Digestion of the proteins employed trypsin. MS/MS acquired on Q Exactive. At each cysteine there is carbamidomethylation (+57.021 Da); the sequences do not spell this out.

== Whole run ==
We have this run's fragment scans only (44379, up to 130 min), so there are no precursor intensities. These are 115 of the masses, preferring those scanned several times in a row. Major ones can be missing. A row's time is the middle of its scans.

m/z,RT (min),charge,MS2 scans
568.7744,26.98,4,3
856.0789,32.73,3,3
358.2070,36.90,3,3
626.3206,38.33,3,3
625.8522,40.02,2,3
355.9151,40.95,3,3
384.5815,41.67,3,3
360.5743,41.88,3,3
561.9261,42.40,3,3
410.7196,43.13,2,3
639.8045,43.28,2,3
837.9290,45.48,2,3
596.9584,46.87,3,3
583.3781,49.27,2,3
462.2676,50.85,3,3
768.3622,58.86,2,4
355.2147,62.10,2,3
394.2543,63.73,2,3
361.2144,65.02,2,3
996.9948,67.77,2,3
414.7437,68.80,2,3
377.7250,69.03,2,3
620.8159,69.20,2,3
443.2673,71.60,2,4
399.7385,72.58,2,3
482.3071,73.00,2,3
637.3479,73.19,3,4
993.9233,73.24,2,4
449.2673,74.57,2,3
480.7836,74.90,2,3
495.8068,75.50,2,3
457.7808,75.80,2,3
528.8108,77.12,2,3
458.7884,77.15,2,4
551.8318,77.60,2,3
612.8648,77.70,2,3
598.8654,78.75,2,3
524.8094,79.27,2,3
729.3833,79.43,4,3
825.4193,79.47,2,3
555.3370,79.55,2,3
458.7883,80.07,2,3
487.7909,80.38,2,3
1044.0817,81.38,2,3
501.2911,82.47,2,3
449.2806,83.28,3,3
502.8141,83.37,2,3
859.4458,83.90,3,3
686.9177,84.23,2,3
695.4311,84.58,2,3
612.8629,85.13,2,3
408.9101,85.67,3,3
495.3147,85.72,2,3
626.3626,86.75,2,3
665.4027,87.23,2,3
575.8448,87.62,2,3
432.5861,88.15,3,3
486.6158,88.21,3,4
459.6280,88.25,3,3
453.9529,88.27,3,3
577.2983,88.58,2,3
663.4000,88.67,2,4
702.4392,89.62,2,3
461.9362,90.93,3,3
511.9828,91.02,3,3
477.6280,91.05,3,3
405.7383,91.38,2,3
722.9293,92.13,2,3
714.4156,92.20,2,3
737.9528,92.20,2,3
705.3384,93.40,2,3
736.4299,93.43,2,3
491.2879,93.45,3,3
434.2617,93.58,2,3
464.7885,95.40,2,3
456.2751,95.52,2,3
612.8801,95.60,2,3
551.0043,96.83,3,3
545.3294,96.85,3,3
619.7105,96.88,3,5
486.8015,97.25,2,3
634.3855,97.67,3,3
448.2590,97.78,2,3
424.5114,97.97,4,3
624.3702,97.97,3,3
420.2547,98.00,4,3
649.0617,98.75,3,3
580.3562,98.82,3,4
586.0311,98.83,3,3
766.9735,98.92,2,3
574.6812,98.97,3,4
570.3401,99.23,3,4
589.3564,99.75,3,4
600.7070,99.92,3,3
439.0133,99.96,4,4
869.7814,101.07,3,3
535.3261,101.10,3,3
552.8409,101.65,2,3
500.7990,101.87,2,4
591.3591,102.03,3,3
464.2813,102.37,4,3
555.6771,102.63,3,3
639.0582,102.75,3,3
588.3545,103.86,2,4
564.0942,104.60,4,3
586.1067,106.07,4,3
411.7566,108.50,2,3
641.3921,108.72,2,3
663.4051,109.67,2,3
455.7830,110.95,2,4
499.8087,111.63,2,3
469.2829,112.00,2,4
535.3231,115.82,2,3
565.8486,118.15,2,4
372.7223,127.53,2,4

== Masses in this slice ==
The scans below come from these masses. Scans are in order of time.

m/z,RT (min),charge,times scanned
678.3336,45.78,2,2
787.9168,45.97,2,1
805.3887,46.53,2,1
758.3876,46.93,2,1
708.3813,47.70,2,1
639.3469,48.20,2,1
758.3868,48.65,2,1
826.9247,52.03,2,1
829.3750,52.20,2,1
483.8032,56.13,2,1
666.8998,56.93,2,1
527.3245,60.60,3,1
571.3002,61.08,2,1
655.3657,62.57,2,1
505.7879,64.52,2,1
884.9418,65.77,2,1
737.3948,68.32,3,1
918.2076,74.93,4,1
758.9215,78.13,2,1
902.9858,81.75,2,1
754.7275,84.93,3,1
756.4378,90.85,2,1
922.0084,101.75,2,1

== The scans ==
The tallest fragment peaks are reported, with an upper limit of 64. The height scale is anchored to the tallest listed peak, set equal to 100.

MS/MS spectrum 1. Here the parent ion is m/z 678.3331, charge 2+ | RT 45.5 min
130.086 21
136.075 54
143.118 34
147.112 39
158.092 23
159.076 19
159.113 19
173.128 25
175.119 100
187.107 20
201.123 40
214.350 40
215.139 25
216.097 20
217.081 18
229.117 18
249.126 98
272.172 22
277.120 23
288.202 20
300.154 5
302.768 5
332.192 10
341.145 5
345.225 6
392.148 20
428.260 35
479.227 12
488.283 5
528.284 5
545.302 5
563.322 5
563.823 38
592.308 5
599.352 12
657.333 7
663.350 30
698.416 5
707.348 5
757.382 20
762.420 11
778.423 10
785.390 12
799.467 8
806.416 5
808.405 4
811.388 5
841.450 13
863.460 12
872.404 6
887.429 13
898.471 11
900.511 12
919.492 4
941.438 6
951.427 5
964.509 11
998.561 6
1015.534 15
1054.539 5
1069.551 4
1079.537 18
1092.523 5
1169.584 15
Candidate sequences:
1) M(diox)LDTTVALM(ox)NAK	fairly confident, 85%
Fragment assignments:
130.086 21 y1-NH3
136.075 54 n/a
143.118 34 n/a
147.112 39 y1
158.092 23 n/a
159.076 19 n/a
159.113 19 n/a
173.128 25 n/a
175.119 100 n/a
187.107 20 n/a
201.123 40 y2-NH3
214.350 40 n/a
215.139 25 n/a
216.097 20 n/a
217.081 18 n/a
229.117 18 n/a
249.126 98 a2
272.172 22 n/a
277.120 23 b2
288.202 20 n/a
300.154 5 n/a
302.768 5 n/a
332.192 10 y3
341.145 5 n/a
345.225 6 n/a
392.148 20 b3
428.260 35 n/a
479.227 12 y4
488.283 5 n/a
528.284 5 n/a
545.302 5 n/a
563.322 5 n/a
563.823 38 n/a
592.308 5 y5
599.352 12 y6-CH4SO
657.333 7 n/a
663.350 30 y6
698.416 5 y7-CH4SO
707.348 5 n/a
757.382 20 n/a
762.420 11 y7
778.423 10 n/a
785.390 12 n/a
799.467 8 y8-CH4SO
806.416 5 n/a
808.405 4 n/a
811.388 5 n/a
841.450 13 n/a
863.460 12 y8
872.404 6 n/a
887.429 13 n/a
898.471 11 n/a
900.511 12 y9-CH4SO
919.492 4 n/a
941.438 6 n/a
951.427 5 n/a
964.509 11 y9
998.561 6 n/a
1015.534 15 y10-CH4SO
1054.539 5 n/a
1069.551 4 n/a
1079.537 18 y10
1092.523 5 n/a
1169.584 15 n/a

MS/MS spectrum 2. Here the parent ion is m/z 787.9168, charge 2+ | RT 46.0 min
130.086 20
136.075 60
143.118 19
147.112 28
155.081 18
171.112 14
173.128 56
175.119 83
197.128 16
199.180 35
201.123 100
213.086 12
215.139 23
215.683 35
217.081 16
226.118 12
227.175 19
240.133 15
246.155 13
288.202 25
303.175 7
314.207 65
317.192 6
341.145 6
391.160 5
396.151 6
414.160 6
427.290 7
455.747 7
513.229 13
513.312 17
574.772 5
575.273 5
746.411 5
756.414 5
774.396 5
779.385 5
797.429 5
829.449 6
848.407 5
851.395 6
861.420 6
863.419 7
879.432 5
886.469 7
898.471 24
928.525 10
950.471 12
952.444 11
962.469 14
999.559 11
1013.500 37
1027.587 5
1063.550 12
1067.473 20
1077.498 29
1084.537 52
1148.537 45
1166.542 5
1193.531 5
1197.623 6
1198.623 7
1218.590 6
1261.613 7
Candidate sequences:
1) TVLIAN(deam)TSNM(ox)PVAAR	confident, 99%
Fragment assignments:
130.086 20 n/a
136.075 60 n/a
143.118 19 int(VA-CO)
147.112 28 n/a
155.081 18 n/a
171.112 14 int(VA)
173.128 56 a2
175.119 83 y1
197.128 16 int(PV)
199.180 35 int(LI-CO)
201.123 100 b2
213.086 12 n/a
215.139 23 n/a
215.683 35 n/a
217.081 16 int(N(deam)T)
226.118 12 n/a
227.175 19 int(LI)
240.133 15 n/a
246.155 13 y2
288.202 25 n/a
303.175 7 n/a
314.207 65 b3
317.192 6 y3
341.145 6 n/a
391.160 5 n/a
396.151 6 n/a
414.160 6 n/a
427.290 7 b4
455.747 7 n/a
513.229 13 n/a
513.312 17 y5
574.772 5 y11++
575.273 5 y11++ isotope
746.411 5 n/a
756.414 5 n/a
774.396 5 y7
779.385 5 n/a
797.429 5 y8-CH4SO
829.449 6 n/a
848.407 5 n/a
851.395 6 n/a
861.420 6 y8
863.419 7 n/a
879.432 5 n/a
886.469 7 n/a
898.471 24 y9-CH4SO
928.525 10 n/a
950.471 12 n/a
952.444 11 n/a
962.469 14 y9
999.559 11 n/a
1013.500 37 y10-CH4SO
1027.587 5 n/a
1063.550 12 n/a
1067.473 20 n/a
1077.498 29 y10
1084.537 52 y11-CH4SO
1148.537 45 y11
1166.542 5 n/a
1193.531 5 n/a
1197.623 6 y12-CH4SO
1198.623 7 y12-CH4SO isotope
1218.590 6 n/a
1261.613 7 y12

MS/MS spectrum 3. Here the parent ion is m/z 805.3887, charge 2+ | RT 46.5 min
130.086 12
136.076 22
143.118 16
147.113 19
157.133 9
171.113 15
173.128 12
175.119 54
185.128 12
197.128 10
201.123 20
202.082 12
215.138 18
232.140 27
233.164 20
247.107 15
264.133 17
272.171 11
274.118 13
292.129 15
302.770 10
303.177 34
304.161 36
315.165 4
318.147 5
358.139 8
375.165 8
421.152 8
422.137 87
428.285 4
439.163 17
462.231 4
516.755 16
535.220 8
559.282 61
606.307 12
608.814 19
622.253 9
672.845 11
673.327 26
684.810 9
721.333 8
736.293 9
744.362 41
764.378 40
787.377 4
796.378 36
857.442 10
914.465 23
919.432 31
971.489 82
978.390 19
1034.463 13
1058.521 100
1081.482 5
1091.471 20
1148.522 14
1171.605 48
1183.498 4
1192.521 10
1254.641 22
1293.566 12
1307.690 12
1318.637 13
Candidate sequences:
1) QYM(ox)LSGGIANPTEGR	confident, 99%
Fragment assignments:
130.086 12 n/a
136.076 22 Y immonium
143.118 16 int(GI-CO)
147.113 19 n/a
157.133 9 int(IA-CO)
171.113 15 int(GI)
173.128 12 int(LS-CO)
175.119 54 y1
185.128 12 int(IA)
197.128 10 n/a
201.123 20 int(LS)
202.082 12 int(SGG)
215.138 18 n/a
232.140 27 y2
233.164 20 n/a
247.107 15 n/a
264.133 17 a2
272.171 11 n/a
274.118 13 b2-H2O
292.129 15 b2
302.770 10 n/a
303.177 34 n/a
304.161 36 n/a
315.165 4 int(LSGG)
318.147 5 n/a
358.139 8 n/a
375.165 8 b3-CH4SO
421.152 8 b3-H2O
422.137 87 b3-NH3
428.285 4 n/a
439.163 17 b3
462.231 4 y4
516.755 16 n/a
535.220 8 b4-NH3
559.282 61 y5
606.307 12 n/a
608.814 19 n/a
622.253 9 b5-NH3
672.845 11 n/a
673.327 26 y6
684.810 9 n/a
721.333 8 n/a
736.293 9 b7-NH3
744.362 41 y7
764.378 40 n/a
787.377 4 n/a
796.378 36 p-H2O++
857.442 10 y8
914.465 23 y9
919.432 31 b9-H2O
971.489 82 y10
978.390 19 n/a
1034.463 13 b10-NH3
1058.521 100 y11
1081.482 5 n/a
1091.471 20 n/a
1148.522 14 n/a
1171.605 48 y12
1183.498 4 n/a
1192.521 10 n/a
1254.641 22 y13-CH4SO
1293.566 12 n/a
1307.690 12 n/a
1318.637 13 y13

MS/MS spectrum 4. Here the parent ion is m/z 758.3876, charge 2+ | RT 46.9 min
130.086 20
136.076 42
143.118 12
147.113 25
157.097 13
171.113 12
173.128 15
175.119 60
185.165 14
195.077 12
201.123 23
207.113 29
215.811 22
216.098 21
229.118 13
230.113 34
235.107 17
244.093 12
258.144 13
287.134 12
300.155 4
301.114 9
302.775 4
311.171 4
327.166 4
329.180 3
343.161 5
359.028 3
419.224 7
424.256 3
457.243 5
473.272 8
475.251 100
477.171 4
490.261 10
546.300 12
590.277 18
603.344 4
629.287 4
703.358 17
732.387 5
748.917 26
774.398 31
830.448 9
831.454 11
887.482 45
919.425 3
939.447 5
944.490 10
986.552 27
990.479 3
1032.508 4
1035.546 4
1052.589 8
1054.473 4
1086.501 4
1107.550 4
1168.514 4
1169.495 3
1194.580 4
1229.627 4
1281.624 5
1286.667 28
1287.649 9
Candidate sequences:
1) TQGN(deam)QVLALDPSSGK	leaning, 75%
2) TQGNQ(deam)VLALDPSSGK	doubtful, 25%
The doubt is over which residue is modified.
Fragment assignments for the leading candidate:
130.086 20 y1-NH3
136.076 42 n/a
143.118 12 n/a
147.113 25 y1
157.097 13 n/a
171.113 12 n/a
173.128 15 n/a
175.119 60 n/a
185.165 14 n/a
195.077 12 n/a
201.123 23 int(LD-CO)
207.113 29 n/a
215.811 22 n/a
216.098 21 int(N(deam)Q-CO)
229.118 13 int(LD)
230.113 34 b2
235.107 17 n/a
244.093 12 int(N(deam)Q)
258.144 13 n/a
287.134 12 b3
300.155 4 int(ALD)
301.114 9 int(QGN(deam))
302.775 4 n/a
311.171 4 n/a
327.166 4 n/a
329.180 3 n/a
343.161 5 int(N(deam)QV)
359.028 3 n/a
419.224 7 n/a
424.256 3 n/a
457.243 5 y5-H2O
473.272 8 n/a
475.251 100 y5
477.171 4 n/a
490.261 10 n/a
546.300 12 n/a
590.277 18 y6
603.344 4 n/a
629.287 4 b6
703.358 17 y7
732.387 5 n/a
748.917 26 n/a
774.398 31 y8
830.448 9 n/a
831.454 11 n/a
887.482 45 y9
919.425 3 n/a
939.447 5 n/a
944.490 10 n/a
986.552 27 y10
990.479 3 n/a
1032.508 4 n/a
1035.546 4 n/a
1052.589 8 n/a
1054.473 4 n/a
1086.501 4 n/a
1107.550 4 n/a
1168.514 4 n/a
1169.495 3 n/a
1194.580 4 n/a
1229.627 4 y12
1281.624 5 n/a
1286.667 28 y13
1287.649 9 n/a

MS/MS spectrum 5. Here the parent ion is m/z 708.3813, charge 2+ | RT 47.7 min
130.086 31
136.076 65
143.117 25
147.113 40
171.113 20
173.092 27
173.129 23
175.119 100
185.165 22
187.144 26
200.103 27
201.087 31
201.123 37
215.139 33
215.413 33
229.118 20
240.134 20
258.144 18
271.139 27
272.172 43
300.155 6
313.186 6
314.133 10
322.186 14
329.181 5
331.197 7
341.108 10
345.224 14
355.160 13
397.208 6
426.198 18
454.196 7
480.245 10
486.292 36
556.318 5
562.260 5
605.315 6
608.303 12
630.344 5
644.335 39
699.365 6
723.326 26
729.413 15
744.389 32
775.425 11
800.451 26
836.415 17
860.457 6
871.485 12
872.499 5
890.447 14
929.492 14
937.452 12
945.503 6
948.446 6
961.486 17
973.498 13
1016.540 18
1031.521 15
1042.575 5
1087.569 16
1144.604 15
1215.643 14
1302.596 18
Candidate sequences:
1) AQAICAAVGIEPSK at M+1	fairly confident, 90%
Fragment assignments:
130.086 31 y1-NH3
136.076 65 n/a
143.117 25 n/a
147.113 40 y1
171.113 20 n/a
173.092 27 n/a
173.129 23 n/a
175.119 100 n/a
185.165 22 n/a
187.144 26 n/a
200.103 27 b2
201.087 31 n/a
201.123 37 n/a
215.139 33 n/a
215.413 33 n/a
229.118 20 n/a
240.134 20 n/a
258.144 18 n/a
271.139 27 b3
272.172 43 n/a
300.155 6 n/a
313.186 6 y3-H2O
314.133 10 n/a
322.186 14 n/a
329.181 5 n/a
331.197 7 y3
341.108 10 n/a
345.224 14 n/a
355.160 13 n/a
397.208 6 n/a
426.198 18 n/a
454.196 7 n/a
480.245 10 n/a
486.292 36 n/a
556.318 5 n/a
562.260 5 n/a
605.315 6 n/a
608.303 12 n/a
630.344 5 y6
644.335 39 n/a
699.365 6 n/a
723.326 26 n/a
729.413 15 y7
744.389 32 n/a
775.425 11 n/a
800.451 26 y8
836.415 17 n/a
860.457 6 n/a
871.485 12 y9
872.499 5 n/a
890.447 14 n/a
929.492 14 n/a
937.452 12 n/a
945.503 6 n/a
948.446 6 n/a
961.486 17 n/a
973.498 13 n/a
1016.540 18 n/a
1031.521 15 y10
1042.575 5 n/a
1087.569 16 n/a
1144.604 15 y11
1215.643 14 y12
1302.596 18 n/a

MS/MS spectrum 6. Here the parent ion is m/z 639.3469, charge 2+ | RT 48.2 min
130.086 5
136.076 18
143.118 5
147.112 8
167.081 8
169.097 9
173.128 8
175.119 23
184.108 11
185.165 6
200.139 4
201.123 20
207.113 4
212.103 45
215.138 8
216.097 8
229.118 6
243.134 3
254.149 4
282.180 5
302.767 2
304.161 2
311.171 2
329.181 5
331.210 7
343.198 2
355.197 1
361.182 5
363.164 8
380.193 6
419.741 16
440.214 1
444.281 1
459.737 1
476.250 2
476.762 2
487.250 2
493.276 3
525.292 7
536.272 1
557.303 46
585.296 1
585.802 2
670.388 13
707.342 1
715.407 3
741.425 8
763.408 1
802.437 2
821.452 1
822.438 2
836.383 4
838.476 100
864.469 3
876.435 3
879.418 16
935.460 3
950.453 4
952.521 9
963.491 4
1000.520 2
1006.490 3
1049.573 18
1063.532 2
Candidate sequences:
1) EVPNPALPEGVR	confident, 99%
Fragment assignments:
130.086 5 n/a
136.076 18 n/a
143.118 5 n/a
147.112 8 n/a
167.081 8 n/a
169.097 9 int(PA)
173.128 8 n/a
175.119 23 y1
184.108 11 int(PN-CO)
185.165 6 n/a
200.139 4 n/a
201.123 20 a2
207.113 4 n/a
212.103 45 int(PN)
215.138 8 n/a
216.097 8 n/a
229.118 6 b2
243.134 3 n/a
254.149 4 n/a
282.180 5 int(PAL)
302.767 2 n/a
304.161 2 n/a
311.171 2 int(VPN)
329.181 5 n/a
331.210 7 y3
343.198 2 n/a
355.197 1 n/a
361.182 5 n/a
363.164 8 n/a
380.193 6 int(PNPA)
419.741 16 y8++
440.214 1 b4
444.281 1 n/a
459.737 1 n/a
476.250 2 n/a
476.762 2 y9++
487.250 2 n/a
493.276 3 int(PNPAL)
525.292 7 y10++
536.272 1 n/a
557.303 46 y5
585.296 1 n/a
585.802 2 n/a
670.388 13 y6
707.342 1 n/a
715.407 3 n/a
741.425 8 y7
763.408 1 n/a
802.437 2 n/a
821.452 1 y8-NH3
822.438 2 n/a
836.383 4 n/a
838.476 100 y8
864.469 3 n/a
876.435 3 n/a
879.418 16 n/a
935.460 3 n/a
950.453 4 n/a
952.521 9 y9
963.491 4 n/a
1000.520 2 n/a
1006.490 3 n/a
1049.573 18 y10
1063.532 2 n/a

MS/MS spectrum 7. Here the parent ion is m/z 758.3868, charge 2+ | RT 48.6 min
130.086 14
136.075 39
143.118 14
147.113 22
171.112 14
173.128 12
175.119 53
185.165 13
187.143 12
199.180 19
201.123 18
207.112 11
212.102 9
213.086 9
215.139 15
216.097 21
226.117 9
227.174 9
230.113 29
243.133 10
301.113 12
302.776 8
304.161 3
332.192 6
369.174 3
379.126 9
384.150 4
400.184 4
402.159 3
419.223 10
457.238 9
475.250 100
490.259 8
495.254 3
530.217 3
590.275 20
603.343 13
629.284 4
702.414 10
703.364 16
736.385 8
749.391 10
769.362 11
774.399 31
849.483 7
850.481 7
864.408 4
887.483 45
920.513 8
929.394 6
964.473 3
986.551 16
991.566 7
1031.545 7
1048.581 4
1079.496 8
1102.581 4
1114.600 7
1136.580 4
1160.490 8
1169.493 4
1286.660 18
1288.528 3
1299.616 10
Candidate sequences:
1) TQGN(deam)QVLALDPSSGK	confident, 98%
Fragment assignments:
130.086 14 y1-NH3
136.075 39 n/a
143.118 14 n/a
147.113 22 y1
171.112 14 n/a
173.128 12 n/a
175.119 53 n/a
185.165 13 n/a
187.143 12 n/a
199.180 19 n/a
201.123 18 n/a
207.112 11 n/a
212.102 9 b2-H2O
213.086 9 b2-NH3
215.139 15 n/a
216.097 21 n/a
226.117 9 n/a
227.174 9 n/a
230.113 29 b2
243.133 10 n/a
301.113 12 int(QGN(deam))
302.776 8 n/a
304.161 3 n/a
332.192 6 n/a
369.174 3 n/a
379.126 9 n/a
384.150 4 b4-H2O
400.184 4 int(GN(deam)QV)
402.159 3 b4
419.223 10 n/a
457.238 9 y5-H2O
475.250 100 y5
490.259 8 n/a
495.254 3 n/a
530.217 3 b5
590.275 20 y6
603.343 13 n/a
629.284 4 b6
702.414 10 n/a
703.364 16 y7
736.385 8 n/a
749.391 10 n/a
769.362 11 n/a
774.399 31 y8
849.483 7 n/a
850.481 7 n/a
864.408 4 n/a
887.483 45 y9
920.513 8 n/a
929.394 6 n/a
964.473 3 n/a
986.551 16 y10
991.566 7 n/a
1031.545 7 n/a
1048.581 4 n/a
1079.496 8 n/a
1102.581 4 n/a
1114.600 7 y11
1136.580 4 n/a
1160.490 8 n/a
1169.493 4 n/a
1286.660 18 y13
1288.528 3 n/a
1299.616 10 n/a

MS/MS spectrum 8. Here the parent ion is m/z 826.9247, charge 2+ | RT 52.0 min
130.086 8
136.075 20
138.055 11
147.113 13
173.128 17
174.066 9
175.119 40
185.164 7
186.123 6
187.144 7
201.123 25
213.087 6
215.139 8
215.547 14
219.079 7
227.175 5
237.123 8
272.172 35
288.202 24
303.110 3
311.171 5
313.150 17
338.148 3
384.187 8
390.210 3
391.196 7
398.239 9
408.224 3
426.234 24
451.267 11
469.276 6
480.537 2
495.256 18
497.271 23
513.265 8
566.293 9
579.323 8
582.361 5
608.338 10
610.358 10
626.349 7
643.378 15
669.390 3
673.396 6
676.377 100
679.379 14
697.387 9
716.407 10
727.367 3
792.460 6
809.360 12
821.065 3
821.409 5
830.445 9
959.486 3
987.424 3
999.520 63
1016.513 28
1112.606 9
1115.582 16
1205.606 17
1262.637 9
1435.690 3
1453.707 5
Candidate sequences:
1) TVW(kyn)FVGENPTKNTR	fairly confident, 90%
Fragment assignments:
130.086 8 n/a
136.075 20 n/a
138.055 11 n/a
147.113 13 n/a
173.128 17 a2
174.066 9 n/a
175.119 40 y1
185.164 7 n/a
186.123 6 n/a
187.144 7 n/a
201.123 25 b2
213.087 6 n/a
215.139 8 n/a
215.547 14 n/a
219.079 7 n/a
227.175 5 n/a
237.123 8 n/a
272.172 35 n/a
288.202 24 n/a
303.110 3 n/a
311.171 5 n/a
313.150 17 int(NPT)
338.148 3 n/a
384.187 8 n/a
390.210 3 y3
391.196 7 b3
398.239 9 n/a
408.224 3 n/a
426.234 24 n/a
451.267 11 n/a
469.276 6 n/a
480.537 2 n/a
495.256 18 n/a
497.271 23 n/a
513.265 8 n/a
566.293 9 n/a
579.323 8 n/a
582.361 5 n/a
608.338 10 n/a
610.358 10 n/a
626.349 7 n/a
643.378 15 n/a
669.390 3 n/a
673.396 6 n/a
676.377 100 n/a
679.379 14 n/a
697.387 9 n/a
716.407 10 y6
727.367 3 n/a
792.460 6 n/a
809.360 12 n/a
821.065 3 n/a
821.409 5 n/a
830.445 9 y7
959.486 3 y8
987.424 3 n/a
999.520 63 n/a
1016.513 28 y9
1112.606 9 n/a
1115.582 16 y10
1205.606 17 n/a
1262.637 9 y11
1435.690 3 y12-NH3
1453.707 5 n/a

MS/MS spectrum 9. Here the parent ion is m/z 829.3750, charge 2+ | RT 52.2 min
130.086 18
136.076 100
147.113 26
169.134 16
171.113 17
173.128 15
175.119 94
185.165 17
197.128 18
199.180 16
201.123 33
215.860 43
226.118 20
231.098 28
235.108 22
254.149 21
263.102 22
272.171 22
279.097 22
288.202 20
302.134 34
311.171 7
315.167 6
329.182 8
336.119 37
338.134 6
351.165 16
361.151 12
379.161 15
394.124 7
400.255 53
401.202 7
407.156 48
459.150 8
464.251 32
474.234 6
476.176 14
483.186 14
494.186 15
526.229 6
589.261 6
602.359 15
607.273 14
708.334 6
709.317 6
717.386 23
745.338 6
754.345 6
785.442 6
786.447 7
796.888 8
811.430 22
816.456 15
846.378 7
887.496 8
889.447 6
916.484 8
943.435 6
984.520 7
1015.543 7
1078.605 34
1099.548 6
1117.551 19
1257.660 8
Candidate sequences:
1) YDDFN(deam)DAVDGAIVSR	fairly confident, 90%
Fragment assignments:
130.086 18 n/a
136.076 100 Y immonium
147.113 26 n/a
169.134 16 n/a
171.113 17 n/a
173.128 15 n/a
175.119 94 y1
185.165 17 n/a
197.128 18 n/a
199.180 16 n/a
201.123 33 n/a
215.860 43 n/a
226.118 20 n/a
231.098 28 n/a
235.108 22 n/a
254.149 21 n/a
263.102 22 n/a
272.171 22 n/a
279.097 22 b2
288.202 20 n/a
302.134 34 n/a
311.171 7 n/a
315.167 6 n/a
329.182 8 n/a
336.119 37 n/a
338.134 6 n/a
351.165 16 n/a
361.151 12 n/a
379.161 15 n/a
394.124 7 b3
400.255 53 n/a
401.202 7 n/a
407.156 48 n/a
459.150 8 n/a
464.251 32 n/a
474.234 6 n/a
476.176 14 n/a
483.186 14 n/a
494.186 15 n/a
526.229 6 n/a
589.261 6 n/a
602.359 15 y6
607.273 14 n/a
708.334 6 n/a
709.317 6 n/a
717.386 23 y7
745.338 6 n/a
754.345 6 n/a
785.442 6 n/a
786.447 7 n/a
796.888 8 n/a
811.430 22 n/a
816.456 15 y8
846.378 7 n/a
887.496 8 y9
889.447 6 n/a
916.484 8 n/a
943.435 6 n/a
984.520 7 n/a
1015.543 7 n/a
1078.605 34 n/a
1099.548 6 n/a
1117.551 19 y11
1257.660 8 n/a

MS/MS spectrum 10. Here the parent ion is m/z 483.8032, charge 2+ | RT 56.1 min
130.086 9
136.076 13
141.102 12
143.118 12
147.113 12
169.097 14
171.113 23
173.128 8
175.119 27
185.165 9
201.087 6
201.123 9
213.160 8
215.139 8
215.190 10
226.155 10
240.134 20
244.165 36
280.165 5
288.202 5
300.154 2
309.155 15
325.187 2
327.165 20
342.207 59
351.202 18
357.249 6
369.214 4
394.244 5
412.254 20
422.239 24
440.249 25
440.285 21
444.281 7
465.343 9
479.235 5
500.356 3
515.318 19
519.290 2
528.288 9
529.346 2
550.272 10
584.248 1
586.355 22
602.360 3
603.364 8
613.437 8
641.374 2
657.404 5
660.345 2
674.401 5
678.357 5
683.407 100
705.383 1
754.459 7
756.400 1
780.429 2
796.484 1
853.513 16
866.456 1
Candidate sequences:
1) IGIPAASLPK	confident, 99%
Fragment assignments:
130.086 9 y1-NH3
136.076 13 n/a
141.102 12 int(PA-CO)
143.118 12 a2
147.113 12 y1
169.097 14 int(PA)
171.113 23 b2
173.128 8 int(SL-CO)
175.119 27 n/a
185.165 9 n/a
201.087 6 n/a
201.123 9 int(SL)
213.160 8 n/a
215.139 8 n/a
215.190 10 n/a
226.155 10 y2-H2O
240.134 20 int(PAA)
244.165 36 y2
280.165 5 n/a
288.202 5 n/a
300.154 2 n/a
309.155 15 n/a
325.187 2 n/a
327.165 20 int(PAAS)
342.207 59 y7++
351.202 18 n/a
357.249 6 y3
369.214 4 int(ASLP)
394.244 5 n/a
412.254 20 n/a
422.239 24 n/a
440.249 25 int(PAASL)
440.285 21 n/a
444.281 7 y4
465.343 9 n/a
479.235 5 n/a
500.356 3 n/a
515.318 19 y5
519.290 2 n/a
528.288 9 n/a
529.346 2 n/a
550.272 10 n/a
584.248 1 n/a
586.355 22 y6
602.360 3 n/a
603.364 8 n/a
613.437 8 n/a
641.374 2 n/a
657.404 5 n/a
660.345 2 n/a
674.401 5 n/a
678.357 5 n/a
683.407 100 y7
705.383 1 n/a
754.459 7 n/a
756.400 1 n/a
780.429 2 n/a
796.484 1 y8
853.513 16 y9
866.456 1 n/a

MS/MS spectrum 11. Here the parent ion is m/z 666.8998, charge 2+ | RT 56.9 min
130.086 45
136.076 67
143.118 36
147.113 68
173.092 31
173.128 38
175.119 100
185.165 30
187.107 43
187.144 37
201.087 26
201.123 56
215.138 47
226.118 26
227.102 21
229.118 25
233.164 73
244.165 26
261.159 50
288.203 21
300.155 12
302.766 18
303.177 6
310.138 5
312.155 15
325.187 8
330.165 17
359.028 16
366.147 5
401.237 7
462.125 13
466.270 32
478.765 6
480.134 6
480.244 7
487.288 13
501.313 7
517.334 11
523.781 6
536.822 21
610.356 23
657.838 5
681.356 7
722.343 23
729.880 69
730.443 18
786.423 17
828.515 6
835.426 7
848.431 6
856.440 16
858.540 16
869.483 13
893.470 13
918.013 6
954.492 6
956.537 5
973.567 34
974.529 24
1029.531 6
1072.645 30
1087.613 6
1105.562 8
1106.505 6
Candidate sequences:
1) LFVDKNVSALVK	confident, 99%
Fragment assignments:
130.086 45 y1-NH3
136.076 67 n/a
143.118 36 n/a
147.113 68 y1
173.092 31 n/a
173.128 38 n/a
175.119 100 n/a
185.165 30 n/a
187.107 43 n/a
187.144 37 n/a
201.087 26 n/a
201.123 56 n/a
215.138 47 n/a
226.118 26 n/a
227.102 21 n/a
229.118 25 n/a
233.164 73 a2
244.165 26 n/a
261.159 50 b2
288.203 21 n/a
300.155 12 n/a
302.766 18 n/a
303.177 6 n/a
310.138 5 n/a
312.155 15 n/a
325.187 8 n/a
330.165 17 n/a
359.028 16 n/a
366.147 5 n/a
401.237 7 n/a
462.125 13 n/a
466.270 32 n/a
478.765 6 b9-H2O++
480.134 6 n/a
480.244 7 n/a
487.288 13 y9++
501.313 7 n/a
517.334 11 y5
523.781 6 n/a
536.822 21 y10++
610.356 23 y11++
657.838 5 n/a
681.356 7 n/a
722.343 23 n/a
729.880 69 n/a
730.443 18 y7
786.423 17 n/a
828.515 6 n/a
835.426 7 n/a
848.431 6 n/a
856.440 16 n/a
858.540 16 y8
869.483 13 n/a
893.470 13 n/a
918.013 6 n/a
954.492 6 n/a
956.537 5 n/a
973.567 34 y9
974.529 24 b9
1029.531 6 n/a
1072.645 30 n/a
1087.613 6 b10
1105.562 8 n/a
1106.505 6 n/a

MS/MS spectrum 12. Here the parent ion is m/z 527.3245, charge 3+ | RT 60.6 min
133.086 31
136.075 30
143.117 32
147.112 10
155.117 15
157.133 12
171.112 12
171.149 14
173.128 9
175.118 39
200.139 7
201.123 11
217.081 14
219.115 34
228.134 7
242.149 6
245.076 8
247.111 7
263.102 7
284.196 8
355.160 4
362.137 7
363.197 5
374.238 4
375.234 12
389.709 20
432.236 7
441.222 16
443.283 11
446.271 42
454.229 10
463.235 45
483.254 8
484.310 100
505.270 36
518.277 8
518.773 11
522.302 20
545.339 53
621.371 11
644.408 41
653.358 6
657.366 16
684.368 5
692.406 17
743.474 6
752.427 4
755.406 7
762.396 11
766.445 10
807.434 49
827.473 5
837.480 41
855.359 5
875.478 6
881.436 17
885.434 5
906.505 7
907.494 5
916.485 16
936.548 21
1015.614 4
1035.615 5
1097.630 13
Candidate sequences:
1) LAGLKPDAAVVVATVR	confident, 99%
Fragment assignments:
133.086 31 n/a
136.075 30 n/a
143.117 32 n/a
147.112 10 n/a
155.117 15 n/a
157.133 12 a2
171.112 12 n/a
171.149 14 n/a
173.128 9 n/a
175.118 39 y1
200.139 7 n/a
201.123 11 n/a
217.081 14 n/a
219.115 34 n/a
228.134 7 n/a
242.149 6 b3
245.076 8 n/a
247.111 7 n/a
263.102 7 n/a
284.196 8 n/a
355.160 4 int(PDAA)
362.137 7 n/a
363.197 5 n/a
374.238 4 n/a
375.234 12 y3
389.709 20 n/a
432.236 7 n/a
441.222 16 n/a
443.283 11 n/a
446.271 42 y4
454.229 10 int(PDAAV)
463.235 45 n/a
483.254 8 n/a
484.310 100 n/a
505.270 36 n/a
518.277 8 n/a
518.773 11 n/a
522.302 20 n/a
545.339 53 y5
621.371 11 n/a
644.408 41 y6
653.358 6 n/a
657.366 16 n/a
684.368 5 n/a
692.406 17 n/a
743.474 6 y7
752.427 4 n/a
755.406 7 n/a
762.396 11 n/a
766.445 10 b8
807.434 49 n/a
827.473 5 n/a
837.480 41 b9
855.359 5 n/a
875.478 6 n/a
881.436 17 n/a
885.434 5 n/a
906.505 7 n/a
907.494 5 n/a
916.485 16 n/a
936.548 21 b10
1015.614 4 n/a
1035.615 5 b11
1097.630 13 y11

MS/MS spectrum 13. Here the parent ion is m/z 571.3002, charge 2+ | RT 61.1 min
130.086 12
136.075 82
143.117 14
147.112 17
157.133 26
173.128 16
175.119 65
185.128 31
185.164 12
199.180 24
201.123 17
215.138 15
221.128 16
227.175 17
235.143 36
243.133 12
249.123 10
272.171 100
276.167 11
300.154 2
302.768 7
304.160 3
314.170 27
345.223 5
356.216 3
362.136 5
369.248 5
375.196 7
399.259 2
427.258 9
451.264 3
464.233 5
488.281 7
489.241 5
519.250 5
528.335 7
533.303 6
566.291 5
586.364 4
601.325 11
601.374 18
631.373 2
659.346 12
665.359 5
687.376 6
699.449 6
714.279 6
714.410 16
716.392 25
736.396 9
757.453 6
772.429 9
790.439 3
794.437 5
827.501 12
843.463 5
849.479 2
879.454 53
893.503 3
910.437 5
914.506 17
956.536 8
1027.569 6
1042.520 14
Candidate sequences:
1) VYYDLLAER	confident, 99%
Fragment assignments:
130.086 12 n/a
136.075 82 Y immonium
143.117 14 n/a
147.112 17 n/a
157.133 26 n/a
173.128 16 n/a
175.119 65 y1
185.128 31 n/a
185.164 12 n/a
199.180 24 n/a
201.123 17 n/a
215.138 15 n/a
221.128 16 n/a
227.175 17 n/a
235.143 36 a2
243.133 12 n/a
249.123 10 n/a
272.171 100 n/a
276.167 11 n/a
300.154 2 n/a
302.768 7 n/a
304.160 3 y2
314.170 27 int(LAE)
345.223 5 n/a
356.216 3 n/a
362.136 5 n/a
369.248 5 n/a
375.196 7 y3
399.259 2 n/a
427.258 9 n/a
451.264 3 n/a
464.233 5 n/a
488.281 7 y4
489.241 5 n/a
519.250 5 n/a
528.335 7 n/a
533.303 6 n/a
566.291 5 n/a
586.364 4 n/a
601.325 11 n/a
601.374 18 n/a
631.373 2 n/a
659.346 12 n/a
665.359 5 n/a
687.376 6 n/a
699.449 6 n/a
714.279 6 n/a
714.410 16 n/a
716.392 25 y6
736.396 9 n/a
757.453 6 n/a
772.429 9 n/a
790.439 3 n/a
794.437 5 n/a
827.501 12 n/a
843.463 5 n/a
849.479 2 n/a
879.454 53 y7
893.503 3 n/a
910.437 5 n/a
914.506 17 n/a
956.536 8 n/a
1027.569 6 n/a
1042.520 14 y8

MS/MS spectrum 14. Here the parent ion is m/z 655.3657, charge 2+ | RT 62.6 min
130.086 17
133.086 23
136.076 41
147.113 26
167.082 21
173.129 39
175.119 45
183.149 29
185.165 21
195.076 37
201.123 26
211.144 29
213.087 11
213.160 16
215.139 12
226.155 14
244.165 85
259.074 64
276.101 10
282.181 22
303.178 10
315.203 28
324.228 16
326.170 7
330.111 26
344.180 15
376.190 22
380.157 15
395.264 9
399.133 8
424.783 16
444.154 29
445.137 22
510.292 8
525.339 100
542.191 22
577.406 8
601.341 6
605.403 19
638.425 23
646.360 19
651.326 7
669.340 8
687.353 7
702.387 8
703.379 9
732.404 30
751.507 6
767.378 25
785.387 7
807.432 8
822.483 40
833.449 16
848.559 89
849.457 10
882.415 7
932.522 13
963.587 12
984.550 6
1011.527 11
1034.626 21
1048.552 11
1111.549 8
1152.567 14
Candidate sequences:
1) QM(ox)ADPLLPIAPK	confident, 99%
Fragment assignments:
130.086 17 y1-NH3
133.086 23 n/a
136.076 41 n/a
147.113 26 y1
167.082 21 n/a
173.129 39 n/a
175.119 45 n/a
183.149 29 int(PL-CO)
185.165 21 n/a
195.076 37 n/a
201.123 26 n/a
211.144 29 int(PL)
213.087 11 int(DP)
213.160 16 n/a
215.139 12 n/a
226.155 14 y2-H2O
244.165 85 y2
259.074 64 b2-NH3
276.101 10 b2
282.181 22 int(PIA)
303.178 10 n/a
315.203 28 y3
324.228 16 int(PLL)
326.170 7 int(DPL)
330.111 26 b3-NH3
344.180 15 n/a
376.190 22 n/a
380.157 15 n/a
395.264 9 int(LPIA)
399.133 8 n/a
424.783 16 y8++
444.154 29 b4-H2O
445.137 22 b4-NH3
510.292 8 n/a
525.339 100 y5
542.191 22 b5-NH3
577.406 8 n/a
601.341 6 n/a
605.403 19 int(PLLPIA)
638.425 23 y6
646.360 19 p-H2O++
651.326 7 n/a
669.340 8 n/a
687.353 7 n/a
702.387 8 n/a
703.379 9 n/a
732.404 30 n/a
751.507 6 y7
767.378 25 b7-H2O
785.387 7 b7
807.432 8 n/a
822.483 40 n/a
833.449 16 n/a
848.559 89 y8
849.457 10 n/a
882.415 7 n/a
932.522 13 n/a
963.587 12 y9
984.550 6 n/a
1011.527 11 n/a
1034.626 21 y10
1048.552 11 b10-H2O
1111.549 8 n/a
1152.567 14 n/a

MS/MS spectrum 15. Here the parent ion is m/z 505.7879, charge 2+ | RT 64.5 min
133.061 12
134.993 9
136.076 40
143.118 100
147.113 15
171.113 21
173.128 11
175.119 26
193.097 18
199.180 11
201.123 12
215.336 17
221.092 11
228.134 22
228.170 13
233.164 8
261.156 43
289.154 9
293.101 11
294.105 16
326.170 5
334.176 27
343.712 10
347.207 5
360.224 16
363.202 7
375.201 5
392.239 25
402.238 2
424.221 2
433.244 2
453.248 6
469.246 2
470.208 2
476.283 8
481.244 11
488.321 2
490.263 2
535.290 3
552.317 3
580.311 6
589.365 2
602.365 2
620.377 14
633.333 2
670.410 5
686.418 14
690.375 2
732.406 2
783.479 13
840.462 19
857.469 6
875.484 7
Candidate sequences:
1) GLGYLFVKN	fairly confident, 85%
Fragment assignments:
133.061 12 y1
134.993 9 n/a
136.076 40 Y immonium
143.118 100 a2
147.113 15 n/a
171.113 21 b2
173.128 11 n/a
175.119 26 n/a
193.097 18 int(GY-CO)
199.180 11 n/a
201.123 12 n/a
215.336 17 n/a
221.092 11 int(GY)
228.134 22 b3
228.170 13 int(VK)
233.164 8 n/a
261.156 43 y2
289.154 9 n/a
293.101 11 n/a
294.105 16 n/a
326.170 5 n/a
334.176 27 int(LGY)
343.712 10 n/a
347.207 5 n/a
360.224 16 y3
363.202 7 n/a
375.201 5 n/a
392.239 25 n/a
402.238 2 n/a
424.221 2 int(YLF)
433.244 2 n/a
453.248 6 n/a
469.246 2 n/a
470.208 2 n/a
476.283 8 n/a
481.244 11 int(GYLF)
488.321 2 int(LFVK)
490.263 2 y4-NH3
535.290 3 n/a
552.317 3 n/a
580.311 6 n/a
589.365 2 n/a
602.365 2 n/a
620.377 14 y5
633.333 2 n/a
670.410 5 n/a
686.418 14 n/a
690.375 2 n/a
732.406 2 b7-H2O
783.479 13 n/a
840.462 19 y7
857.469 6 n/a
875.484 7 n/a

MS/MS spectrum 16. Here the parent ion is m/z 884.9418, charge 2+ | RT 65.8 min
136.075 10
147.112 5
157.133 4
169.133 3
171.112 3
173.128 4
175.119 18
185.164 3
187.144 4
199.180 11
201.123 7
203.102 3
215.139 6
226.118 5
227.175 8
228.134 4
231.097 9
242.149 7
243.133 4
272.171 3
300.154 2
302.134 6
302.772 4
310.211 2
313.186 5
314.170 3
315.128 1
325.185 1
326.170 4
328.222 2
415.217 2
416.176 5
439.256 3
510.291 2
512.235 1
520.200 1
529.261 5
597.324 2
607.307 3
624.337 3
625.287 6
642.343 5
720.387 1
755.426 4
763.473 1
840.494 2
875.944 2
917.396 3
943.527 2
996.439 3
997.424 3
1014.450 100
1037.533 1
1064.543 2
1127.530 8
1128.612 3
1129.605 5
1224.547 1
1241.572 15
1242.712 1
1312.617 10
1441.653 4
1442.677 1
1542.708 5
Candidate sequences:
1) LLTEANIPYESSFER	confident, 99%
Fragment assignments:
136.075 10 Y immonium
147.112 5 n/a
157.133 4 n/a
169.133 3 n/a
171.112 3 n/a
173.128 4 n/a
175.119 18 y1
185.164 3 n/a
187.144 4 int(LT-CO)
199.180 11 a2
201.123 7 n/a
203.102 3 int(TE-CO)
215.139 6 int(LT)
226.118 5 n/a
227.175 8 b2
228.134 4 int(NI)
231.097 9 int(TE)
242.149 7 n/a
243.133 4 n/a
272.171 3 n/a
300.154 2 n/a
302.134 6 int(TEA)
302.772 4 n/a
310.211 2 b3-H2O
313.186 5 n/a
314.170 3 n/a
315.128 1 int(EAN)
325.185 1 int(NIP)
326.170 4 n/a
328.222 2 b3
415.217 2 int(LTEA)
416.176 5 int(TEAN)
439.256 3 b4-H2O
510.291 2 b5-H2O
512.235 1 n/a
520.200 1 n/a
529.261 5 n/a
597.324 2 n/a
607.307 3 n/a
624.337 3 b6-H2O
625.287 6 y5
642.343 5 b6
720.387 1 n/a
755.426 4 b7
763.473 1 n/a
840.494 2 n/a
875.944 2 n/a
917.396 3 y7
943.527 2 n/a
996.439 3 y8-H2O
997.424 3 y8-NH3
1014.450 100 y8
1037.533 1 n/a
1064.543 2 n/a
1127.530 8 y9
1128.612 3 n/a
1129.605 5 n/a
1224.547 1 y10-NH3
1241.572 15 y10
1242.712 1 n/a
1312.617 10 y11
1441.653 4 y12
1442.677 1 n/a
1542.708 5 y13

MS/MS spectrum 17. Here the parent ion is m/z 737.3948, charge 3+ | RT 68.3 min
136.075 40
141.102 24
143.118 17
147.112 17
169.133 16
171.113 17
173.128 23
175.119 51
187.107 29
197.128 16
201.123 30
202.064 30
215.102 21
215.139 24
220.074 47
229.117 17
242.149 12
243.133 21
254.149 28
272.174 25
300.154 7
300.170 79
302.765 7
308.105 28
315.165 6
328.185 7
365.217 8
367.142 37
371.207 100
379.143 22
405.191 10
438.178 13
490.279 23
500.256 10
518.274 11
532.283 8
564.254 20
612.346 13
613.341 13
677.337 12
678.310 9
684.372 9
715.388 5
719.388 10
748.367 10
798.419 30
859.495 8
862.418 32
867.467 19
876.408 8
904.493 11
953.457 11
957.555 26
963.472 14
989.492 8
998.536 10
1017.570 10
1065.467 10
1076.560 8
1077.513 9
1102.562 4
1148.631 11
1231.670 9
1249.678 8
Candidate sequences:
1) DVIGARPGTPLATVNAIAM(ox)GNR	confident, 99%
Fragment assignments:
136.075 40 n/a
141.102 24 n/a
143.118 17 n/a
147.112 17 n/a
169.133 16 n/a
171.113 17 n/a
173.128 23 n/a
175.119 51 y1
187.107 29 a2
197.128 16 n/a
201.123 30 n/a
202.064 30 n/a
215.102 21 b2
215.139 24 n/a
220.074 47 n/a
229.117 17 n/a
242.149 12 int(IGA)
243.133 21 n/a
254.149 28 n/a
272.174 25 n/a
300.154 7 n/a
300.170 79 n/a
302.765 7 n/a
308.105 28 n/a
315.165 6 int(TVN)
328.185 7 b3
365.217 8 n/a
367.142 37 n/a
371.207 100 n/a
379.143 22 n/a
405.191 10 n/a
438.178 13 n/a
490.279 23 n/a
500.256 10 y5-CH4SO
518.274 11 n/a
532.283 8 n/a
564.254 20 y5
612.346 13 b6
613.341 13 y6-CH4SO
677.337 12 y6
678.310 9 n/a
684.372 9 y7-CH4SO
715.388 5 n/a
719.388 10 n/a
748.367 10 y7
798.419 30 y8-CH4SO
859.495 8 n/a
862.418 32 y8
867.467 19 b9
876.408 8 n/a
904.493 11 y18-H2O++
953.457 11 n/a
957.555 26 n/a
963.472 14 n/a
989.492 8 n/a
998.536 10 y20++
1017.570 10 n/a
1065.467 10 n/a
1076.560 8 n/a
1077.513 9 n/a
1102.562 4 n/a
1148.631 11 b12
1231.670 9 b13-H2O
1249.678 8 b13

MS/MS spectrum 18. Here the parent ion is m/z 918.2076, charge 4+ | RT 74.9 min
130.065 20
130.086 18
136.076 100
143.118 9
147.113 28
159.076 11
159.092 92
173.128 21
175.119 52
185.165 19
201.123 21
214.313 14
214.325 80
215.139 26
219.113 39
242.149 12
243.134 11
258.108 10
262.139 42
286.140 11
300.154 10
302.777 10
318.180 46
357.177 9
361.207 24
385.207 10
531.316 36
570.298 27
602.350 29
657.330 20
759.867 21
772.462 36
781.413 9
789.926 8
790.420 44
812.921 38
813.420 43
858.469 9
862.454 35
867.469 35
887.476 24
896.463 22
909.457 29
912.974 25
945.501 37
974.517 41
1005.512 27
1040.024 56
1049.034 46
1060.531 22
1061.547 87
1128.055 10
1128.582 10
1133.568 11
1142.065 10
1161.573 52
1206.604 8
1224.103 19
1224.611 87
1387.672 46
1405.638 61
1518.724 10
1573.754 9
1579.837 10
Candidate sequences:
1) LGRQDSPIKGAIESGDVTGQSWYYSSDGLAGIVDK	confident, 99%
Fragment assignments:
130.065 20 n/a
130.086 18 y1-NH3
136.076 100 Y immonium
143.118 9 a2
147.113 28 y1
159.076 11 int(TG)
159.092 92 W immonium
173.128 21 int(VT-CO)
175.119 52 n/a
185.165 19 n/a
201.123 21 int(VT)
214.313 14 n/a
214.325 80 n/a
215.139 26 int(IE-CO)
219.113 39 n/a
242.149 12 int(GAI)
243.134 11 int(IE)
258.108 10 n/a
262.139 42 y2
286.140 11 int(DGL)
300.154 10 n/a
302.777 10 n/a
318.180 46 n/a
357.177 9 int(DGLA)
361.207 24 y3
385.207 10 int(GIVD)
531.316 36 y5
570.298 27 b5
602.350 29 y6
657.330 20 b6
759.867 21 n/a
772.462 36 y8
781.413 9 n/a
789.926 8 n/a
790.420 44 n/a
812.921 38 b16++
813.420 43 b16++ isotope
858.469 9 n/a
862.454 35 b17++
867.469 35 b8
887.476 24 y9
896.463 22 n/a
909.457 29 n/a
912.974 25 b18++
945.501 37 n/a
974.517 41 y10
1005.512 27 b20++
1040.024 56 b21-H2O++
1049.034 46 b21++
1060.531 22 n/a
1061.547 87 y11
1128.055 10 n/a
1128.582 10 n/a
1133.568 11 b22-NH3++
1142.065 10 b22++
1161.573 52 n/a
1206.604 8 y12-H2O
1224.103 19 n/a
1224.611 87 y12
1387.672 46 y13
1405.638 61 n/a
1518.724 10 n/a
1573.754 9 y14
1579.837 10 n/a

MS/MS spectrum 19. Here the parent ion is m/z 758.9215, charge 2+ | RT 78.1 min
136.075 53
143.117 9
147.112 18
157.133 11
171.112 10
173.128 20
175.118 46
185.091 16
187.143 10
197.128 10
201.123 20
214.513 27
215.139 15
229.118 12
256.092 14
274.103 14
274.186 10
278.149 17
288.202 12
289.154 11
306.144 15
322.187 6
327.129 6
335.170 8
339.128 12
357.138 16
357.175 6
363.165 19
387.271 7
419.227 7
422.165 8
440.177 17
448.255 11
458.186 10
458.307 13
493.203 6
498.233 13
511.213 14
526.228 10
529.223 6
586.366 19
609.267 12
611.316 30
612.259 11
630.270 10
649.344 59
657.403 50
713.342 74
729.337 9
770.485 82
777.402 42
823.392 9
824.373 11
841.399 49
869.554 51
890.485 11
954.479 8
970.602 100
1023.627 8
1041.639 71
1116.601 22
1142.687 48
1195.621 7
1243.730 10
Candidate sequences:
1) DGTTTATVLAQALVR	leaning, 75%
2) DGTTTATVLAQAIVR	doubtful, 25%
Mass alone cannot separate the I and L versions.
Fragment assignments for the leading candidate:
136.075 53 n/a
143.117 9 n/a
147.112 18 n/a
157.133 11 n/a
171.112 10 n/a
173.128 20 int(TV-CO)
175.118 46 y1
185.091 16 n/a
187.143 10 n/a
197.128 10 n/a
201.123 20 int(TV)
214.513 27 n/a
215.139 15 n/a
229.118 12 n/a
256.092 14 b3-H2O
274.103 14 b3
274.186 10 y2
278.149 17 n/a
288.202 12 n/a
289.154 11 n/a
306.144 15 n/a
322.187 6 n/a
327.129 6 n/a
335.170 8 n/a
339.128 12 n/a
357.138 16 b4-H2O
357.175 6 n/a
363.165 19 n/a
387.271 7 y3
419.227 7 n/a
422.165 8 n/a
440.177 17 n/a
448.255 11 n/a
458.186 10 b5-H2O
458.307 13 y4
493.203 6 n/a
498.233 13 n/a
511.213 14 n/a
526.228 10 n/a
529.223 6 b6-H2O
586.366 19 y5
609.267 12 n/a
611.316 30 n/a
612.259 11 n/a
630.270 10 b7-H2O
649.344 59 n/a
657.403 50 y6
713.342 74 n/a
729.337 9 b8-H2O
770.485 82 y7
777.402 42 n/a
823.392 9 n/a
824.373 11 n/a
841.399 49 n/a
869.554 51 y8
890.485 11 n/a
954.479 8 n/a
970.602 100 y9
1023.627 8 y10-H2O
1041.639 71 y10
1116.601 22 n/a
1142.687 48 y11
1195.621 7 n/a
1243.730 10 y12

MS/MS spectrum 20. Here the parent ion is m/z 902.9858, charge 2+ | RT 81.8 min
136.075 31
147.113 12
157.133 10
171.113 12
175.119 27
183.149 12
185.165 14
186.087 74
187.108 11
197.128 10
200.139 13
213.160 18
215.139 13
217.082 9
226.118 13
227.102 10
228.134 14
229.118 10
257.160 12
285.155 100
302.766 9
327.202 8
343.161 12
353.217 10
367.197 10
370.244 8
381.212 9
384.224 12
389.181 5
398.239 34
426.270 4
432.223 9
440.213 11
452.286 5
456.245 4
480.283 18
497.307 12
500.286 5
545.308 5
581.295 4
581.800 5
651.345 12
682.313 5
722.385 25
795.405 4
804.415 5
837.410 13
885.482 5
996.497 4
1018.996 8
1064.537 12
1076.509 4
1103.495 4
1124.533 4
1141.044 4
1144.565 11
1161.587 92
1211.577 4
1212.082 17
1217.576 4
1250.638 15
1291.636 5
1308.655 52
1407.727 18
Candidate sequences:
1) ANVLVFPNLDAGNIGYK	confident, 99%
Fragment assignments:
136.075 31 Y immonium
147.113 12 y1
157.133 10 n/a
171.113 12 int(IG)
175.119 27 n/a
183.149 12 n/a
185.165 14 int(VL-CO)
186.087 74 b2
187.108 11 n/a
197.128 10 n/a
200.139 13 int(NL-CO)
213.160 18 int(VL)
215.139 13 n/a
217.082 9 n/a
226.118 13 n/a
227.102 10 n/a
228.134 14 int(NL)
229.118 10 int(LD)
257.160 12 a3
285.155 100 b3
302.766 9 n/a
327.202 8 int(NVL)
343.161 12 int(NLD)
353.217 10 n/a
367.197 10 y3
370.244 8 a4
381.212 9 b4-NH3
384.224 12 n/a
389.181 5 n/a
398.239 34 b4
426.270 4 int(NVLV)
432.223 9 n/a
440.213 11 int(PNLD)
452.286 5 n/a
456.245 4 n/a
480.283 18 y4
497.307 12 b5
500.286 5 n/a
545.308 5 n/a
581.295 4 y11++
581.800 5 y11++ isotope
651.345 12 y6
682.313 5 n/a
722.385 25 y7
795.405 4 n/a
804.415 5 n/a
837.410 13 y8
885.482 5 n/a
996.497 4 n/a
1018.996 8 n/a
1064.537 12 y10
1076.509 4 n/a
1103.495 4 n/a
1124.533 4 n/a
1141.044 4 n/a
1144.565 11 y11-NH3
1161.587 92 y11
1211.577 4 n/a
1212.082 17 n/a
1217.576 4 n/a
1250.638 15 n/a
1291.636 5 y12-NH3
1308.655 52 y12
1407.727 18 y13

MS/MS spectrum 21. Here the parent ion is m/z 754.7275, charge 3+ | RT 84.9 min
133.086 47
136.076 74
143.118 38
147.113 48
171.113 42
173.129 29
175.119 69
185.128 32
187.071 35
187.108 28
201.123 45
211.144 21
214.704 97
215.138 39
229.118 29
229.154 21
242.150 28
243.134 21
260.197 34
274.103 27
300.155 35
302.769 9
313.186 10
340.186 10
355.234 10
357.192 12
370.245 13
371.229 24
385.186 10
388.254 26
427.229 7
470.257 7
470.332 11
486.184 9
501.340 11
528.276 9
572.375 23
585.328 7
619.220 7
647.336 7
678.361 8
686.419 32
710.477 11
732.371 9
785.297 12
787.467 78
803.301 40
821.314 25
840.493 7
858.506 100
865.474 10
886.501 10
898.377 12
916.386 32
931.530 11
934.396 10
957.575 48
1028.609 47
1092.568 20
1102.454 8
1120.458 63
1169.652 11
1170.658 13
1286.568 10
Candidate sequences:
1) SGETEDTTIADIAVATNALQIK at M+1	confident, 99%
Fragment assignments:
133.086 47 n/a
136.076 74 n/a
143.118 38 int(AV-CO)
147.113 48 y1
171.113 42 int(AV)
173.129 29 n/a
175.119 69 n/a
185.128 32 int(IA)
187.071 35 int(GE)
187.108 28 n/a
201.123 45 int(DI-CO)
211.144 21 n/a
214.704 97 n/a
215.138 39 int(TI)
229.118 29 int(DI)
229.154 21 n/a
242.150 28 int(LQ)
243.134 21 n/a
260.197 34 y2
274.103 27 b3
300.155 35 int(IAD)
302.769 9 n/a
313.186 10 int(ALQ)
340.186 10 n/a
355.234 10 int(LQI)
357.192 12 n/a
370.245 13 y3-H2O
371.229 24 y3-NH3
385.186 10 n/a
388.254 26 y3
427.229 7 int(NALQ)
470.257 7 n/a
470.332 11 n/a
486.184 9 b5-H2O
501.340 11 y4
528.276 9 n/a
572.375 23 y5
585.328 7 n/a
619.220 7 b6
647.336 7 n/a
678.361 8 n/a
686.419 32 y6
710.477 11 n/a
732.371 9 n/a
785.297 12 n/a
787.467 78 y7
803.301 40 b8-H2O
821.314 25 b8
840.493 7 y8-H2O
858.506 100 y8
865.474 10 n/a
886.501 10 n/a
898.377 12 n/a
916.386 32 b9-H2O
931.530 11 n/a
934.396 10 b9
957.575 48 y9
1028.609 47 y10
1092.568 20 n/a
1102.454 8 b11-H2O
1120.458 63 b11
1169.652 11 n/a
1170.658 13 n/a
1286.568 10 b13-H2O

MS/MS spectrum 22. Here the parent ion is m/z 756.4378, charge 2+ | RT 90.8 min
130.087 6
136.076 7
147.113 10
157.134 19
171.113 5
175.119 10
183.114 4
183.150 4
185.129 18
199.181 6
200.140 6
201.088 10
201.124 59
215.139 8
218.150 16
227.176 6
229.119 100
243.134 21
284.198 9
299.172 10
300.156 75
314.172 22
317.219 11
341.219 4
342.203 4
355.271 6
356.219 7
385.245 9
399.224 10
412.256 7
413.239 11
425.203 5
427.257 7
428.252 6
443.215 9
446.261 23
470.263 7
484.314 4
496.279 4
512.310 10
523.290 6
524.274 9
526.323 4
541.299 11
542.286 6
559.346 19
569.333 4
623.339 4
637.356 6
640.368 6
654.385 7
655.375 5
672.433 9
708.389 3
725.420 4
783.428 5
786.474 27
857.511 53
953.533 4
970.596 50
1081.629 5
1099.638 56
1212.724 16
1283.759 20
Candidate sequences:
1) VEALELANLIEVAK	confident, 99%
Fragment assignments:
130.087 6 y1-NH3
136.076 7 n/a
147.113 10 y1
157.134 19 int(AL-CO)
171.113 5 int(VA)
175.119 10 n/a
183.114 4 n/a
183.150 4 n/a
185.129 18 int(AL)
199.181 6 int(LI-CO)
200.140 6 y2-H2O
201.088 10 int(EA)
201.124 59 a2
215.139 8 int(LE-CO)
218.150 16 y2
227.176 6 int(LI)
229.119 100 b2
243.134 21 int(LE)
284.198 9 n/a
299.172 10 int(LAN)
300.156 75 b3
314.172 22 int(EAL)
317.219 11 y3
341.219 4 int(NLI)
342.203 4 int(IEV)
355.271 6 n/a
356.219 7 int(LEL)
385.245 9 a4
399.224 10 n/a
412.256 7 int(LANL)
413.239 11 b4
425.203 5 n/a
427.257 7 int(ALEL)
428.252 6 y4-H2O
443.215 9 int(EALE)
446.261 23 y4
470.263 7 int(NLIE)
484.314 4 n/a
496.279 4 n/a
512.310 10 n/a
523.290 6 n/a
524.274 9 b5-H2O
526.323 4 n/a
541.299 11 n/a
542.286 6 b5
559.346 19 y5
569.333 4 n/a
623.339 4 n/a
637.356 6 b6-H2O
640.368 6 n/a
654.385 7 n/a
655.375 5 n/a
672.433 9 y6
708.389 3 b7-H2O
725.420 4 n/a
783.428 5 n/a
786.474 27 y7
857.511 53 y8
953.533 4 b9
970.596 50 y9
1081.629 5 y10-H2O
1099.638 56 y10
1212.724 16 y11
1283.759 20 y12

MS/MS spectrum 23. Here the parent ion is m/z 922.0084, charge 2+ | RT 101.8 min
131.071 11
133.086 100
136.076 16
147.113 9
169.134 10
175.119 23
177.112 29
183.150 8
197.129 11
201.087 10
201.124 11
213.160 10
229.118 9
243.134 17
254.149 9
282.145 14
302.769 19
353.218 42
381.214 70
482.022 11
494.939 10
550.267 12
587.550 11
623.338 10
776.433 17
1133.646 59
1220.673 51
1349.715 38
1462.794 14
Candidate sequences:
1) (pyro)-QVAVLESPFILLCDKK	confident, 99%
Fragment assignments:
131.071 11 n/a
133.086 100 n/a
136.076 16 n/a
147.113 9 y1
169.134 10 n/a
175.119 23 n/a
177.112 29 n/a
183.150 8 n/a
197.129 11 n/a
201.087 10 n/a
201.124 11 n/a
213.160 10 int(VL)
229.118 9 n/a
243.134 17 int(LE)
254.149 9 a3
282.145 14 b3
302.769 19 n/a
353.218 42 a4
381.214 70 b4
482.022 11 n/a
494.939 10 n/a
550.267 12 y4
587.550 11 n/a
623.338 10 b6
776.433 17 y6
1133.646 59 y9
1220.673 51 y10
1349.715 38 y11
1462.794 14 y12

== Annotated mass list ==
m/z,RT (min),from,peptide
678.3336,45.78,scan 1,M(diox)LDTTVALM(ox)NAK
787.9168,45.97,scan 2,TVLIAN(deam)TSNM(ox)PVAAR
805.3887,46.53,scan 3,QYM(ox)LSGGIANPTEGR
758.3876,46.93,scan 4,TQGN(deam)QVLALDPSSGK (site uncertain)
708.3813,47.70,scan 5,AQAICAAVGIEPSK at M+1
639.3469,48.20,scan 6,EVPNPALPEGVR
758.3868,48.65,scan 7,TQGN(deam)QVLALDPSSGK
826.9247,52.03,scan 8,TVW(kyn)FVGENPTKNTR
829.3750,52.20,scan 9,YDDFN(deam)DAVDGAIVSR
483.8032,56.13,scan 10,IGIPAASLPK
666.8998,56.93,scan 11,LFVDKNVSALVK
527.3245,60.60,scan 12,LAGLKPDAAVVVATVR
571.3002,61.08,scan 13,VYYDLLAER
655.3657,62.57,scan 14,QM(ox)ADPLLPIAPK
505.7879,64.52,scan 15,GLGYLFVKN
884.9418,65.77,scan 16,LLTEANIPYESSFER
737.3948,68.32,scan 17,DVIGARPGTPLATVNAIAM(ox)GNR
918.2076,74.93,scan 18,LGRQDSPIKGAIESGDVTGQSWYYSSDGLAGIVDK
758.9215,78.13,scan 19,DGTTTATVLAQALVR (I or L uncertain)
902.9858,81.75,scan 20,ANVLVFPNLDAGNIGYK
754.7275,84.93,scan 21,SGETEDTTIADIAVATNALQIK at M+1
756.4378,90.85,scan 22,VEALELANLIEVAK
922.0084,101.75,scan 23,(pyro)-QVAVLESPFILLCDKK